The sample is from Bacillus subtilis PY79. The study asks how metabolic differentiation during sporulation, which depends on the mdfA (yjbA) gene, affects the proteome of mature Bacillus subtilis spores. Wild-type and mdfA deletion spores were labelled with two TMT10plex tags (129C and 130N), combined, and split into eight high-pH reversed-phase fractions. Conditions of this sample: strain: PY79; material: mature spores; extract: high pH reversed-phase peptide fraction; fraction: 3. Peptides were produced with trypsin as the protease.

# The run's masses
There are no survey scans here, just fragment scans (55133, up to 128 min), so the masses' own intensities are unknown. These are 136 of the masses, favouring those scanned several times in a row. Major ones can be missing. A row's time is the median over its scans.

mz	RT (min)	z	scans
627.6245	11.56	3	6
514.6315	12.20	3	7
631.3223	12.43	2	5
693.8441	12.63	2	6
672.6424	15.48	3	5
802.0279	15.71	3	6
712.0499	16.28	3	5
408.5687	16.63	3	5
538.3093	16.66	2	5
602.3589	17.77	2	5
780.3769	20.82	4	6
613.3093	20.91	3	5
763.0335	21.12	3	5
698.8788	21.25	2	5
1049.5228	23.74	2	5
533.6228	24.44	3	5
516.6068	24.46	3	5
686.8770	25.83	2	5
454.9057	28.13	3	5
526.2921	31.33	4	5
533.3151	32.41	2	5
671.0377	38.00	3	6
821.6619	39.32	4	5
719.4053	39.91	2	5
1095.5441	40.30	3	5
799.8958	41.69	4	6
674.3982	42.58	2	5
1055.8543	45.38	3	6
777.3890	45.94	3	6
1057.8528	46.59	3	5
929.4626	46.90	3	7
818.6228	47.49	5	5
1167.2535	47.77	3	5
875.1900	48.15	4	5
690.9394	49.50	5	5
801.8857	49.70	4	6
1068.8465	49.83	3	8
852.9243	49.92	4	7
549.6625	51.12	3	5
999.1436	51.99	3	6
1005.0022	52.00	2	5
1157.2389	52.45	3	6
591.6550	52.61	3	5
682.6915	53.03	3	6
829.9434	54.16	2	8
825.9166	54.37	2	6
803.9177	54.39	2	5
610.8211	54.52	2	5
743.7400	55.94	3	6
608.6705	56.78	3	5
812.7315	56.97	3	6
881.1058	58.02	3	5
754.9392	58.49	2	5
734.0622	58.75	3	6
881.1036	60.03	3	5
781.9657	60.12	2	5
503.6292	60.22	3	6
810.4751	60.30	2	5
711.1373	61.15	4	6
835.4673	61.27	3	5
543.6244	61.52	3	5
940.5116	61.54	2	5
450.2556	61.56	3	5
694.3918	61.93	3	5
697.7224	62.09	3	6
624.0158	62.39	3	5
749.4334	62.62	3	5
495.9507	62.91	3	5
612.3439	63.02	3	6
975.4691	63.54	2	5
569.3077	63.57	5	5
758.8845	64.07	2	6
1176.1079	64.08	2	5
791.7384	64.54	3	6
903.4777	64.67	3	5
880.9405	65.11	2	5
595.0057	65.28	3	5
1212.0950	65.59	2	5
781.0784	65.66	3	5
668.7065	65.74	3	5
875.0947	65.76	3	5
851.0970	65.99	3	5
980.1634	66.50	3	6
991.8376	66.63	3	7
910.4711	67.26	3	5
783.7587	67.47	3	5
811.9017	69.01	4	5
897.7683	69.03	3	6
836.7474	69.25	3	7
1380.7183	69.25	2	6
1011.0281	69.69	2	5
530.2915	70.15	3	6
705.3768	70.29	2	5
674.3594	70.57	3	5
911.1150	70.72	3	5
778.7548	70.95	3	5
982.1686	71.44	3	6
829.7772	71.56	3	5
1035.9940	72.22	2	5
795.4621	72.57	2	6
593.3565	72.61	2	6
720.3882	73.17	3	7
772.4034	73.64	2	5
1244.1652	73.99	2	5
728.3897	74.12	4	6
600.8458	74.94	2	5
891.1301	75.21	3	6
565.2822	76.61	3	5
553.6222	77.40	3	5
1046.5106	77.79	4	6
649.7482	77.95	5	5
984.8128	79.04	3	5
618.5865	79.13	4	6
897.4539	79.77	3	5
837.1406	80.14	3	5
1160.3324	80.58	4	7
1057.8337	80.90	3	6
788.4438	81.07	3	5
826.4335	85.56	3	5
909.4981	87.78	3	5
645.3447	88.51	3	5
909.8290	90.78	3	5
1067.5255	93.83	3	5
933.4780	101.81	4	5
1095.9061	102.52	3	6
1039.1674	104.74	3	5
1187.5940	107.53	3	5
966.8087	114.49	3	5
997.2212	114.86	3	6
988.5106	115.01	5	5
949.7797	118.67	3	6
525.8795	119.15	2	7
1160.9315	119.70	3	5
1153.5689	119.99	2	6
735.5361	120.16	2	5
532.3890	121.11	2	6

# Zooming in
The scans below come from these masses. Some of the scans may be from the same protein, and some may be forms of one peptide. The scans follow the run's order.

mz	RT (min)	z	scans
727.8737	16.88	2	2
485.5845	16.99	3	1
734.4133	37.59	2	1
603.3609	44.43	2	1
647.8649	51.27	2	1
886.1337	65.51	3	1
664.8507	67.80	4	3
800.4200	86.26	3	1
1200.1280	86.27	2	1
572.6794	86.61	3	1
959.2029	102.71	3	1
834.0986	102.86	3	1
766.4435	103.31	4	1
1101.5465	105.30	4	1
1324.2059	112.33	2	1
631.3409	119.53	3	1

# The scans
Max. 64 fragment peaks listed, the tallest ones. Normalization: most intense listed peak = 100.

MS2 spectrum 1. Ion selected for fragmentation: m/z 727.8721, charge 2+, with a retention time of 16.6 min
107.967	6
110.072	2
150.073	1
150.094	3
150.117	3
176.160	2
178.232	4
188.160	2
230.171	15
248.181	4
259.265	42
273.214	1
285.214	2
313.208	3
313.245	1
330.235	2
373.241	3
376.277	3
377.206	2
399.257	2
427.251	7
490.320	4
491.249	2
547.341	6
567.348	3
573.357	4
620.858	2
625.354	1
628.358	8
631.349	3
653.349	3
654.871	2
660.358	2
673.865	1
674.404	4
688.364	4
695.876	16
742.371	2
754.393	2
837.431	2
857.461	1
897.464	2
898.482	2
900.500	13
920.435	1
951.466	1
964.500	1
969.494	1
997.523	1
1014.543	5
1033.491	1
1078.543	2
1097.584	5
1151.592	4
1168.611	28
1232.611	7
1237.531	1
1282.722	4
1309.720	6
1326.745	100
Likeliest peptide: [+229.1629]-M[+15.9949]NPETM[+15.9949]NK[+229.1629]
Confidence in the match: 90%
Peak identities: y1 (376.277), y2 (490.320), y6 (964.500), y7 (1078.543), b1 (377.206), b2 (491.249), y3-CH4SO (573.357), y4-CH4SO (674.404), y6-CH4SO (900.500), y7-CH4SO (1014.543), b2-CH4SO (427.251), b4-CH4SO (653.349), b5-CH4SO (754.393), p-CH4SO++ (695.876), whole tag (230.171)

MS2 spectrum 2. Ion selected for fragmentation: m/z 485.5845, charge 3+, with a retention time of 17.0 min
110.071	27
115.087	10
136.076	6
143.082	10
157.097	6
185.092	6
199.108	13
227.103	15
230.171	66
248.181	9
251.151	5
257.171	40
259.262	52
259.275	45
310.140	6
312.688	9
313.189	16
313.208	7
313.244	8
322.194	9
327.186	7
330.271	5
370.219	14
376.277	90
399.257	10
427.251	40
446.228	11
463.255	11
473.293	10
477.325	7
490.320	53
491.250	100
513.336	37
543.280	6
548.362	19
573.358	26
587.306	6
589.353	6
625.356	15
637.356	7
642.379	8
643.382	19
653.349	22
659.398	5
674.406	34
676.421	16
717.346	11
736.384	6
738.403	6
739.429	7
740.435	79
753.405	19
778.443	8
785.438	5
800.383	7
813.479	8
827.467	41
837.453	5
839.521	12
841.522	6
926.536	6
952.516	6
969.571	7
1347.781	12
The same neutral mass as scan 1, at another charge and at about the same time. Recurring here: that scan's b2, y1 and y2.
Likeliest peptide: [+229.1629]-M[+15.9949]NPETM[+15.9949]NK[+229.1629]
Confidence in the match: 99%
Peak identities: y1 (376.277), y2 (490.320), y3 (637.356), y4 (738.403), b2 (491.250), b4 (717.346), y2-NH3 (473.293), y3-CH4SO (573.358), y4-CH4SO (674.406), b2-CH4SO (427.251), b4-CH4SO (653.349), b5-H2O (800.383), a2 (463.255), whole tag (230.171)

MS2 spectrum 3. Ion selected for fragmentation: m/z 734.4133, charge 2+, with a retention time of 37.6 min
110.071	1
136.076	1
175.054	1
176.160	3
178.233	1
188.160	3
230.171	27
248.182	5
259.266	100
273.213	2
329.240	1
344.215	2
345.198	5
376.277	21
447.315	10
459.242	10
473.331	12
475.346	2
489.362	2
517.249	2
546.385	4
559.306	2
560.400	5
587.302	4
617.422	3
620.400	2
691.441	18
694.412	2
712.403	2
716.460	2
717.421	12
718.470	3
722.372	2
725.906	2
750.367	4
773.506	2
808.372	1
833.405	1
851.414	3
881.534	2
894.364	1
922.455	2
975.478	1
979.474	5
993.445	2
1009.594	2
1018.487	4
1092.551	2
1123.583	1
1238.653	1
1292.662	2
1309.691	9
Likeliest peptide: [+229.1629]-NDQYTAGIK[+229.1629]
Confidence in the match: 99%
Peak identities: y1 (376.277), y2 (489.362), y3 (546.385), y4 (617.422), y5 (718.470), y6 (881.534), y7 (1009.594), b1 (344.215), b2 (459.242), b3 (587.302), b4 (750.367), b5 (851.414), b6 (922.455), b7 (979.474), b8 (1092.551), b5-H2O (833.405), a3 (559.306), a4 (722.372), p-NH3++ (725.906), imm(Y) (136.076), whole tag (230.171)

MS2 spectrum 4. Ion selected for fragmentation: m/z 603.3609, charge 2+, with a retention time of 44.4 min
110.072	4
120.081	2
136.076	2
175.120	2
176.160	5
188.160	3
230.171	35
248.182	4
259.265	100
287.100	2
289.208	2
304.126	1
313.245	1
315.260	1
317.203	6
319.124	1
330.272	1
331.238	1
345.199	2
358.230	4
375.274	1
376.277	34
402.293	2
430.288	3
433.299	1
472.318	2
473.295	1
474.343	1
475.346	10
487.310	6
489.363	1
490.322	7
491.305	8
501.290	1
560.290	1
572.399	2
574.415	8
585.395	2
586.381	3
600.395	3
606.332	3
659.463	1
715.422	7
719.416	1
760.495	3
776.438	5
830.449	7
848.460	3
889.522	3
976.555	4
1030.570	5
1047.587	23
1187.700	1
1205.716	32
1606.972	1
Likeliest peptide: [+229.1629]-SLGLN[+0.9840]DK[+229.1629]
Confidence in the match: 99%
Peak identities: y1 (376.277), y2 (491.305), y3 (606.332), y4 (719.416), y5 (776.438), y6 (889.522), b1 (317.203), b2 (430.288), b3 (487.310), b4 (600.395), b5 (715.422), b6 (830.449), y2-H2O (473.295), a1 (289.208), a2 (402.293), a4 (572.399), p (1205.716), whole tag (230.171)

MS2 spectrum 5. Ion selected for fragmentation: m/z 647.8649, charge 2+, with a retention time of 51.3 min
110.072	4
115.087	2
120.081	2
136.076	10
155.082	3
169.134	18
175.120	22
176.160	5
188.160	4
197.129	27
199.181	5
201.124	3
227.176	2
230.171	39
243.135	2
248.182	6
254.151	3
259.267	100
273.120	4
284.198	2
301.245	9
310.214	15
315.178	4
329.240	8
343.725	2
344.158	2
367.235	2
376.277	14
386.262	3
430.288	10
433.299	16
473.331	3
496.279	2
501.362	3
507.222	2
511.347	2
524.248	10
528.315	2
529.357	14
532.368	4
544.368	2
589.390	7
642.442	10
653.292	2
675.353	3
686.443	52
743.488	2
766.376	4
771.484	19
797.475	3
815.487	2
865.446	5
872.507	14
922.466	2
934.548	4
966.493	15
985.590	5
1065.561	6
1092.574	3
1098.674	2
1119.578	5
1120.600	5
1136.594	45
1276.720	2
Likeliest peptide: [+229.1629]-VTVIEYADR
Confidence in the match: 99%
Peak identities: y1 (175.120), y4 (524.248), y5 (653.292), y6 (766.376), y7 (865.446), y8 (966.493), b1 (329.240), b2 (430.288), b3 (529.357), b4 (642.442), b5 (771.484), b6 (934.548), y2-NH3 (273.120), y3-NH3 (344.158), y4-NH3 (507.222), b3-H2O (511.347), a1 (301.245), a3 (501.362), a5 (743.488), imm(Y) (136.076), whole tag (230.171)

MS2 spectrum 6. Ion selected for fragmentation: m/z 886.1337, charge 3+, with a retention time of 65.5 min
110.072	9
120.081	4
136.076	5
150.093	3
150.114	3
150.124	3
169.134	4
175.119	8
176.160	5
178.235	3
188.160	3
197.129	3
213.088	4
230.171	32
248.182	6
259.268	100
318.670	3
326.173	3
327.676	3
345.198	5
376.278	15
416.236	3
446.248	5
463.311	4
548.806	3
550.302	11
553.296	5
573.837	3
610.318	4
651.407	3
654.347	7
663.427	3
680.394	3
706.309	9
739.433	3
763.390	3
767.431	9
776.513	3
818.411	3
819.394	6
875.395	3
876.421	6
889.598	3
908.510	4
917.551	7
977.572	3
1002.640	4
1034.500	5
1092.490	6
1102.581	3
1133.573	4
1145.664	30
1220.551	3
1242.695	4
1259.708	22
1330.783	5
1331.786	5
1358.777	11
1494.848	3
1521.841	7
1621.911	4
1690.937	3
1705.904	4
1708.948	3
Likeliest peptide: [+229.1629]-GEHTLPIYGHDADIEQFQK[+229.1629]
Confidence in the match: 99%
Peak identities: y1 (376.278), y3 (651.407), y5 (908.510), b2 (416.236), b3 (553.296), b4 (654.347), b4++ (327.676), b5 (767.431), b7 (977.572), b13++ (818.411), y5-NH3++ (446.248), b4-H2O++ (318.670), a5 (739.433), imm(H) (110.072), imm(F) (120.081), imm(Y) (136.076), whole tag (230.171)

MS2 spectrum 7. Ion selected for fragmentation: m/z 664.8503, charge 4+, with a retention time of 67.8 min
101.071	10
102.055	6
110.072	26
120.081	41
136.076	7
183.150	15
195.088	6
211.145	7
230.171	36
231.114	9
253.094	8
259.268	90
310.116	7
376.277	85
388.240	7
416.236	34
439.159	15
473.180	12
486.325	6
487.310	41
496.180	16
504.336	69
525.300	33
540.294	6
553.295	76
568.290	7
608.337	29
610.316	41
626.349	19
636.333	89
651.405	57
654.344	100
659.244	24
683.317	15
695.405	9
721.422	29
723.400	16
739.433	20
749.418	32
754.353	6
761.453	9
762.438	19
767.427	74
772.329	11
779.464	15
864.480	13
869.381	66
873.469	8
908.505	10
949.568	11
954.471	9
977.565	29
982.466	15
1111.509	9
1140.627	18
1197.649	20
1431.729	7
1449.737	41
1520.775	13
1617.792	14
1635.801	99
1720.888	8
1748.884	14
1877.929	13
The same neutral mass as scan 6, in a different charge state, but 2 min later. Shared peaks include scan 6's b2, b3, b4, b5, b7, y1, y3 and y5.
Likeliest peptide: [+229.1629]-GEHTLPIYGHDADIEQFQK[+229.1629]
Confidence in the match: 99%
Peak identities: y1 (376.277), y2 (504.336), y3 (651.405), y4 (779.464), y5 (908.505), b2 (416.236), b3 (553.295), b4 (654.344), b5 (767.427), b6 (864.480), b7 (977.565), b8 (1140.627), b9 (1197.649), b11 (1449.737), b12 (1520.775), b13 (1635.801), b14 (1748.884), b15 (1877.929), y2-H2O (486.325), y2-NH3 (487.310), y4-H2O (761.453), y4-NH3 (762.438), b4-H2O (636.333), b5-H2O (749.418), b11-H2O (1431.729), b13-H2O (1617.792), a2 (388.240), a3 (525.300), a4 (626.349), a5 (739.433), a7 (949.568), a14 (1720.888), LP-CO internal (183.150), GH internal (195.088), LP internal (211.145), HD internal (253.094), GHD internal (310.116), HDAD internal (439.159), YGHD internal (473.180), PIYGH internal (568.290), PIYGHD internal (683.317), imm(Q) (101.071), imm(E) (102.055), imm(H) (110.072), imm(F) (120.081), imm(Y) (136.076), whole tag (230.171)

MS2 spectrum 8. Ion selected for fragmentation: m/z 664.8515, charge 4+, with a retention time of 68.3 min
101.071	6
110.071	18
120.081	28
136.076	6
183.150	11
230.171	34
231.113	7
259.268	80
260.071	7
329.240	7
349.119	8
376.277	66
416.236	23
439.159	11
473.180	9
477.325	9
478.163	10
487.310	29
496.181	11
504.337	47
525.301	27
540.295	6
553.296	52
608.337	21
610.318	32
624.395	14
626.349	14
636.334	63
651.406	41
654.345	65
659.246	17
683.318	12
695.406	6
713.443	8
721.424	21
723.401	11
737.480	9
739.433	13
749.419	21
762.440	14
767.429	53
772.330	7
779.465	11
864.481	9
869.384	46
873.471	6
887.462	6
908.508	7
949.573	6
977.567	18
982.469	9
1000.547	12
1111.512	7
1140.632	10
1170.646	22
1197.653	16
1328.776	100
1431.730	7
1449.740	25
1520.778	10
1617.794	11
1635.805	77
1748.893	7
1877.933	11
Same neutral mass as scan 6, at another charge, but 3 min later. The peaks in common include that scan's b2, b3, b4, b5, b7, y1, y3 and y5.
Likeliest peptide: [+229.1629]-GEHTLPIYGHDADIEQFQK[+229.1629]
Confidence in the match: 99%
Peak identities: y1 (376.277), y2 (504.337), y3 (651.406), y4 (779.465), y5 (908.508), b2 (416.236), b3 (553.296), b4 (654.345), b5 (767.429), b6 (864.481), b7 (977.567), b8 (1140.632), b9 (1197.653), b11 (1449.740), b12 (1520.778), b13 (1635.805), b14 (1748.893), b15 (1877.933), y2-NH3 (487.310), y4-NH3 (762.440), b4-H2O (636.334), b5-H2O (749.419), b11-H2O (1431.730), b13-H2O (1617.794), a3 (525.301), a4 (626.349), a5 (739.433), a7 (949.573), HDAD internal (439.159), YGHD internal (473.180), PIYGHD internal (683.318), imm(Q) (101.071), imm(H) (110.071), imm(F) (120.081), imm(Y) (136.076), whole tag (230.171)

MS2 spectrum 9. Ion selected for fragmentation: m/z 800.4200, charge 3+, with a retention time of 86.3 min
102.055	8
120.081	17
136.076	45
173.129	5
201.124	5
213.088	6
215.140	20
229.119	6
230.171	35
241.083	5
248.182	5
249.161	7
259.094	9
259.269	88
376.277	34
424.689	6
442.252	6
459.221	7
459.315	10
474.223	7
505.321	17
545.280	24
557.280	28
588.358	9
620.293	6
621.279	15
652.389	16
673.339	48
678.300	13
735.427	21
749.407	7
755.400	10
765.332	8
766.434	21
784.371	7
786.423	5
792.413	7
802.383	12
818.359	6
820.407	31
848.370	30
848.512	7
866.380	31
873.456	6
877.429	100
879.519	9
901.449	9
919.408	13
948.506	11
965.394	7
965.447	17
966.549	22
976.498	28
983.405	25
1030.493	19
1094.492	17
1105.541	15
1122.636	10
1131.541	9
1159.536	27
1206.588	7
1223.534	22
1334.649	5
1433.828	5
Likeliest peptide: [+229.1629]-EADQFGVETAGVSLNFEK[+229.1629]
Confidence in the match: 99%
Peak identities: y1 (376.277), y2 (505.321), y3 (652.389), y4 (766.434), y5 (879.519), y6 (966.549), y8 (1122.636), b3 (545.280), b4 (673.339), b5 (820.407), b6 (877.429), b7 (976.498), b8 (1105.541), b9 (1206.588), b11 (1334.649), y4-NH3 (749.407), a5 (792.413), a7 (948.506), imm(E) (102.055), imm(F) (120.081), whole tag (230.171)

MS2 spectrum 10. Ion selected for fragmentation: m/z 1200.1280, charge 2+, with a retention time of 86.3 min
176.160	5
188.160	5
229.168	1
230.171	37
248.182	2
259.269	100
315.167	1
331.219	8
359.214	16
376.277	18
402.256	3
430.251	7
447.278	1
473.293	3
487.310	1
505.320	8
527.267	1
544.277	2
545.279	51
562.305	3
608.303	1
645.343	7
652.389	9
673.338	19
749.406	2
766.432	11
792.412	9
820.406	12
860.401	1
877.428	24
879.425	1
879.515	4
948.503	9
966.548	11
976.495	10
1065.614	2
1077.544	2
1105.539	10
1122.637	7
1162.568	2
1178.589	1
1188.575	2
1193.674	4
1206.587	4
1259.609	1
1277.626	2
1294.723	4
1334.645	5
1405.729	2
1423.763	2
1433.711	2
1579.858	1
The same neutral mass as scan 9, at another charge and at about the same time. The peaks in common include that scan's b11, y1, y2, y3, y4, y5, y6 and y8.
Likeliest peptide: [+229.1629]-EADQFGVETAGVSLNFEK[+229.1629]
Confidence in the match: 99%
Peak identities: y1 (376.277), y2 (505.320), y3 (652.389), y4 (766.432), y5 (879.515), y6 (966.548), y7 (1065.614), y8 (1122.637), y9 (1193.674), y10 (1294.723), y11 (1423.763), y13 (1579.858), b1 (359.214), b2 (430.251), b3 (545.279), b4 (673.338), b5 (820.406), b6 (877.428), b7 (976.495), b8 (1105.539), b9 (1206.587), b10 (1277.626), b11 (1334.645), b12 (1433.711), y2-H2O (487.310), y4-NH3 (749.406), b3-H2O (527.267), b6-NH3 (860.401), b9-H2O (1188.575), b10-H2O (1259.609), a1 (331.219), a2 (402.256), a4 (645.343), a5 (792.412), a7 (948.503), a8 (1077.544), a9 (1178.589), SLN internal (315.167), whole tag (230.171)

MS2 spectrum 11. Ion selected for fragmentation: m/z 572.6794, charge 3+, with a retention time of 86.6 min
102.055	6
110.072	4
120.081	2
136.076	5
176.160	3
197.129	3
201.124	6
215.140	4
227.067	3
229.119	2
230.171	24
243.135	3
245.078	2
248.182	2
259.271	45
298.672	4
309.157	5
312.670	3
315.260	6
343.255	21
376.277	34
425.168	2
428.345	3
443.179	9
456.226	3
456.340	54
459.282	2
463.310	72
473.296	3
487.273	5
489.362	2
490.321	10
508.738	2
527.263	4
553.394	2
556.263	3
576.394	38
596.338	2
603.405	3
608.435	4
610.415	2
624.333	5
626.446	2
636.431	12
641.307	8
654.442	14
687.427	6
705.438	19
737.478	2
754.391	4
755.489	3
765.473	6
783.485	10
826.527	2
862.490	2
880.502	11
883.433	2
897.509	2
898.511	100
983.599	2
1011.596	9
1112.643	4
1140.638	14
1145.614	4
Likeliest peptide: [+229.1629]-ILPTEDLEISK[+229.1629]
Confidence in the match: 99%
Peak identities: y1 (376.277), y2 (463.310), y3 (576.394), y4 (705.438), b1 (343.255), b2 (456.340), b3 (553.394), b4 (654.442), b5 (783.485), b6 (898.511), b7 (1011.596), b8 (1140.638), y4-H2O (687.427), b4-H2O (636.431), b5-H2O (765.473), b6-H2O (880.502), a1 (315.260), a2 (428.345), a4 (626.446), a5 (755.489), a7 (983.599), a8 (1112.643), IS internal (201.124), LE-CO internal (215.140), ED-H2O internal (227.067), DL internal (229.119), LE internal (243.135), ED internal (245.078), PTED internal (443.179), PTEDL internal (556.263), imm(E) (102.055), whole tag (230.171)

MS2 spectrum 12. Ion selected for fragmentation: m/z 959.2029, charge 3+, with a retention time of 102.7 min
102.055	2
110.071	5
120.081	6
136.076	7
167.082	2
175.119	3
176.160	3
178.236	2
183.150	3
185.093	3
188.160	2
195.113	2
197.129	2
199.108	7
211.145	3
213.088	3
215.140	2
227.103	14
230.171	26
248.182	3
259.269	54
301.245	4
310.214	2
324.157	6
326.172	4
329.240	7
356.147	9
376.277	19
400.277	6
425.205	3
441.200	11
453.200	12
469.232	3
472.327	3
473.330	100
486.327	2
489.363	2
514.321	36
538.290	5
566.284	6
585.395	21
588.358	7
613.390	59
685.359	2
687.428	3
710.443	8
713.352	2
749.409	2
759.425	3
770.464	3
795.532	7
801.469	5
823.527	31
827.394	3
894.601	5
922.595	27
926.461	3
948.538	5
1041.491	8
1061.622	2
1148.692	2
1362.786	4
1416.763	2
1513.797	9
Likeliest peptide: [+229.1629]-VANVPIVPEVDPPEELFNVDPK[+229.1629]
Confidence in the match: 99%
Peak identities: y1 (376.277), y2 (473.330), y3 (588.358), y4 (687.428), y5 (801.469), y6 (948.538), y7 (1061.622), y10 (1416.763), b1 (329.240), b2 (400.277), b3 (514.321), b4 (613.390), b5 (710.443), b6 (823.527), b7 (922.595), b9 (1148.692), b11 (1362.786), a1 (301.245), a3 (486.327), a4 (585.395), a6 (795.532), a7 (894.601), PI-CO internal (183.150), DP-CO internal (185.093), PP internal (195.113), VP internal (197.129), PE-CO internal (199.108), PI internal (211.145), DP internal (213.088), PE internal (227.103), VPI internal (310.214), PPE internal (324.157), VPE internal (326.172), PEE internal (356.147), PEVD internal (441.200), PPEE internal (453.200), PEEL internal (469.232), PPEEL internal (566.284), PPEELF internal (713.352), imm(E) (102.055), imm(F) (120.081), whole tag (230.171)

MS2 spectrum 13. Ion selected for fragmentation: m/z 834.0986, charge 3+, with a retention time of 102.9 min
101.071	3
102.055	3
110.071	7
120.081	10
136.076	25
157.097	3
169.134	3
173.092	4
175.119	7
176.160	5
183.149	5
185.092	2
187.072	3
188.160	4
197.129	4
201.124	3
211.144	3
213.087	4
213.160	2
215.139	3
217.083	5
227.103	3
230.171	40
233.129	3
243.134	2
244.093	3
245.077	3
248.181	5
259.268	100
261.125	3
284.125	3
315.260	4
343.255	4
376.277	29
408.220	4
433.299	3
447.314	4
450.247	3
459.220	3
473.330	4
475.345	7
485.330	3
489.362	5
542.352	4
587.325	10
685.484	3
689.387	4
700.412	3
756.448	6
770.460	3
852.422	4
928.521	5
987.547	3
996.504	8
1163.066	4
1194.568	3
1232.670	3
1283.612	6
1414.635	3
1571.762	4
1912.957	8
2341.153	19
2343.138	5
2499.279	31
Likeliest peptide: unassigned

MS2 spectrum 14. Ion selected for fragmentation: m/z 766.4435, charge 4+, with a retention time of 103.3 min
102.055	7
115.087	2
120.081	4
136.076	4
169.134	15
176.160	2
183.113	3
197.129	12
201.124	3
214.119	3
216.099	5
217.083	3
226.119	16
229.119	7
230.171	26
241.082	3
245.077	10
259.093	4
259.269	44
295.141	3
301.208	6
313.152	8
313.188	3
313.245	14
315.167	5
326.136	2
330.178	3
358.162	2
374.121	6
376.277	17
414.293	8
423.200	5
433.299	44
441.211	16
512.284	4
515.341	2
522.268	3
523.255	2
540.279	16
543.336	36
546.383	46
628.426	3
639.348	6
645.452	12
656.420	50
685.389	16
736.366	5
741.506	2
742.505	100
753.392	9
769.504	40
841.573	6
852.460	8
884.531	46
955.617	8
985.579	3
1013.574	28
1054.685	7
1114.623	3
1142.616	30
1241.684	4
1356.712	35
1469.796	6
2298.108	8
Likeliest peptide: [+229.1629]-AIEILDEEVDIPQSQVVNVPVIGK[+229.1629]
Confidence in the match: 99%
Peak identities: y1 (376.277), y2 (433.299), y3 (546.383), y4 (645.452), y5 (742.505), y6 (841.573), y7 (955.617), y8 (1054.685), b1 (301.208), b2 (414.293), b3 (543.336), b4 (656.420), b5 (769.504), b6 (884.531), b7 (1013.574), b8 (1142.616), b9 (1241.684), b10 (1356.712), b11 (1469.796), y4-NH3 (628.426), a3 (515.341), a5 (741.506), a7 (985.579), a8 (1114.623), VP-CO internal (169.134), VP internal (197.129), LD-CO internal (201.124), VN internal (214.119), QS internal (216.099), DE-CO internal (217.083), PQ internal (226.119), LD internal (229.119), EE-H2O internal (241.082), DE internal (245.077), EE internal (259.093), PQS-H2O internal (295.141), PQS internal (313.152), VVN internal (313.188), SQV internal (315.167), LDE internal (358.162), DEE internal (374.121), PQSQ internal (441.211), PQSQV internal (540.279), PQSQVV internal (639.348), imm(E) (102.055), whole tag (230.171)

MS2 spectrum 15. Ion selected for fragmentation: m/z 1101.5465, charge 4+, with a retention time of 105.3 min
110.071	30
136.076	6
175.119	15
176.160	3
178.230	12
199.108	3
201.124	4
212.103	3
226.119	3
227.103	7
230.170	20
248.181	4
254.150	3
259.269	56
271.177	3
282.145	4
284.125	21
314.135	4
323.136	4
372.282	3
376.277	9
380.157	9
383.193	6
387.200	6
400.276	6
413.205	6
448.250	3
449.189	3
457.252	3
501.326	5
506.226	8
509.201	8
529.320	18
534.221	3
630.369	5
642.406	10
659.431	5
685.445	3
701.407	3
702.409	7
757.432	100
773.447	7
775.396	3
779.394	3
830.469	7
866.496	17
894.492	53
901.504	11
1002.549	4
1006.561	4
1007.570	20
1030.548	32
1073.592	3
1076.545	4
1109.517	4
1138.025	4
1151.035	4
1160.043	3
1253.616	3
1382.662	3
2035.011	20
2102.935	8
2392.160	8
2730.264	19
Likeliest peptide: [+229.1629]-GIEIDHLPESGYVEQLIEDNYLSPFPQVQ[+0.9840]STERPDR via the M+2 peak
Confidence in the match: 35%
Not ruled out: [+229.1629]-GIEIDHLPESGYVEQLIEDNYLSPFPQ[+0.9840]VQSTERPDR via the M+2 peak [35%]; [+229.1629]-GIEIDHLPESGYVEQLIEDN[+0.9840]YLSPFPQVQSTERPDR via the M+2 peak [15%]; none of these [15%]
Peak identities, taking the likeliest candidate: y1 (175.119), y3 (387.200), y13++ (779.394), y17 (2035.011), y20 (2392.160), b2 (400.276), b3 (529.320), b4 (642.406), b5 (757.432), b6 (894.492), b7 (1007.570), a2 (372.282), a3 (501.326), a6 (866.496), PE-CO internal (199.108), LS internal (201.124), PQ internal (226.119), PE internal (227.103), PES internal (314.135), DNYL internal (506.226), PESGY internal (534.221), imm(H) (110.071), imm(Y) (136.076), whole tag (230.170)

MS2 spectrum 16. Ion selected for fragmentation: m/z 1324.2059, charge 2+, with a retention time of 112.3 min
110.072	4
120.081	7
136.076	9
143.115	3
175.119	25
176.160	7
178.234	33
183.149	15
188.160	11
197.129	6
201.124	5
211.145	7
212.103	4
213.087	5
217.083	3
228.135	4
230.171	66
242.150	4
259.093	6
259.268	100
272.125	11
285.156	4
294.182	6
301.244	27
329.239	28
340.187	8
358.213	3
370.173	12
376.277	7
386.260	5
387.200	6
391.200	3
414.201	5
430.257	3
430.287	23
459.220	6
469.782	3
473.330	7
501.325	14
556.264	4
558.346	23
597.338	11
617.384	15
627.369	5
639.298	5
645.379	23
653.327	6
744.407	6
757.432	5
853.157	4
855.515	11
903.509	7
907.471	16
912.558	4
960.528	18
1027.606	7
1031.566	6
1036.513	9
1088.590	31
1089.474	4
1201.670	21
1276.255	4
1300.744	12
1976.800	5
Likeliest peptide: [+229.1629]-VTAGSPITAVENIEEYFPLPDR
Confidence in the match: 90%
Peak identities: y1 (175.119), y3 (387.200), y5 (597.338), y6 (744.407), y7 (907.471), y8 (1036.513), b1 (329.239), b2 (430.287), b3 (501.325), b4 (558.346), b5 (645.379), b7 (855.515), b9 (1027.606), y3-NH3 (370.173), b5-H2O (627.369), a1 (301.244), a3 (473.330), a5 (617.384), FPL internal (358.213), AVEN internal (414.201), imm(F) (120.081), imm(Y) (136.076), whole tag (230.171)

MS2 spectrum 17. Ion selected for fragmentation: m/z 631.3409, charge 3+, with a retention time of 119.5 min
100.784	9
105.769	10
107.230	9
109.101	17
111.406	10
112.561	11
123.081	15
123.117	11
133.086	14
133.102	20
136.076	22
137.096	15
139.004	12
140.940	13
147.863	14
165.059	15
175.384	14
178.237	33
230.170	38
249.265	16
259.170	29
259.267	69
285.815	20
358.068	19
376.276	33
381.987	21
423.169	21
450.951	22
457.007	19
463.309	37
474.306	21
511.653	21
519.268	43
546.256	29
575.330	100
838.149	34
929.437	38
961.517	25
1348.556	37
Likeliest peptide: no peptide assigned

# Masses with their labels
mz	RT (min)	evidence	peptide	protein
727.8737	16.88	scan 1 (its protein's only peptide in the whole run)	[+229.1629]-M[+15.9949]NPETM[+15.9949]NK[+229.1629]	ywnC (rests on one peptide)
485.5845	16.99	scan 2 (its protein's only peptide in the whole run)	[+229.1629]-M[+15.9949]NPETM[+15.9949]NK[+229.1629]	ywnC (rests on one peptide)
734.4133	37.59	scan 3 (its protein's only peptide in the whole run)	[+229.1629]-NDQYTAGIK[+229.1629]	ydhE (rests on one peptide)
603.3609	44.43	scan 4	[+229.1629]-SLGLN[+0.9840]DK[+229.1629]	yqfL
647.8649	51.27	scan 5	[+229.1629]-VTVIEYADR	bfmBC
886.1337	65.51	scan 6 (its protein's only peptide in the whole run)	[+229.1629]-GEHTLPIYGHDADIEQFQK[+229.1629]	yhfI (rests on one peptide)
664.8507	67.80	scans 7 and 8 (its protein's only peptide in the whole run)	[+229.1629]-GEHTLPIYGHDADIEQFQK[+229.1629]	yhfI (rests on one peptide)
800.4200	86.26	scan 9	[+229.1629]-EADQFGVETAGVSLNFEK[+229.1629]	bfmBC
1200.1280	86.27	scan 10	[+229.1629]-EADQFGVETAGVSLNFEK[+229.1629]	bfmBC
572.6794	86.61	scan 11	[+229.1629]-ILPTEDLEISK[+229.1629]	bfmBC
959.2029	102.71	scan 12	[+229.1629]-VANVPIVPEVDPPEELFNVDPK[+229.1629]	yqfL
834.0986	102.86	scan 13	not assigned	-
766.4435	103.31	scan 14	[+229.1629]-AIEILDEEVDIPQSQVVNVPVIGK[+229.1629]	lexA
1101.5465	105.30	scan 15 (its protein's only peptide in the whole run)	[+229.1629]-GIEIDHLPESGYVEQLIEDNYLSPFPQVQ[+0.9840]STERPDR via the M+2 peak (uncertain)	yndD (rests on one peptide)
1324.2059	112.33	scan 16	[+229.1629]-VTAGSPITAVENIEEYFPLPDR	lexA
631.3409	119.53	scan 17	not assigned	-

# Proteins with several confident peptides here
- Scans 4 and 12: 2 peptides of Putative pyruvate, phosphate dikinase regulatory protein (yqfL, P54470). These scans cover residues 171-192 and 214-220 of its 270 residues.
- Scans 5, 9, 10 and 11: 3 peptides of Dihydrolipoyl dehydrogenase (bfmBC, P54533). These scans cover residues 65-82 and 207-226 of its 474 residues.
- Scans 14 and 16: 2 peptides of LexA repressor (lexA, P31080). These scans cover residues 65-110 of its 205 residues.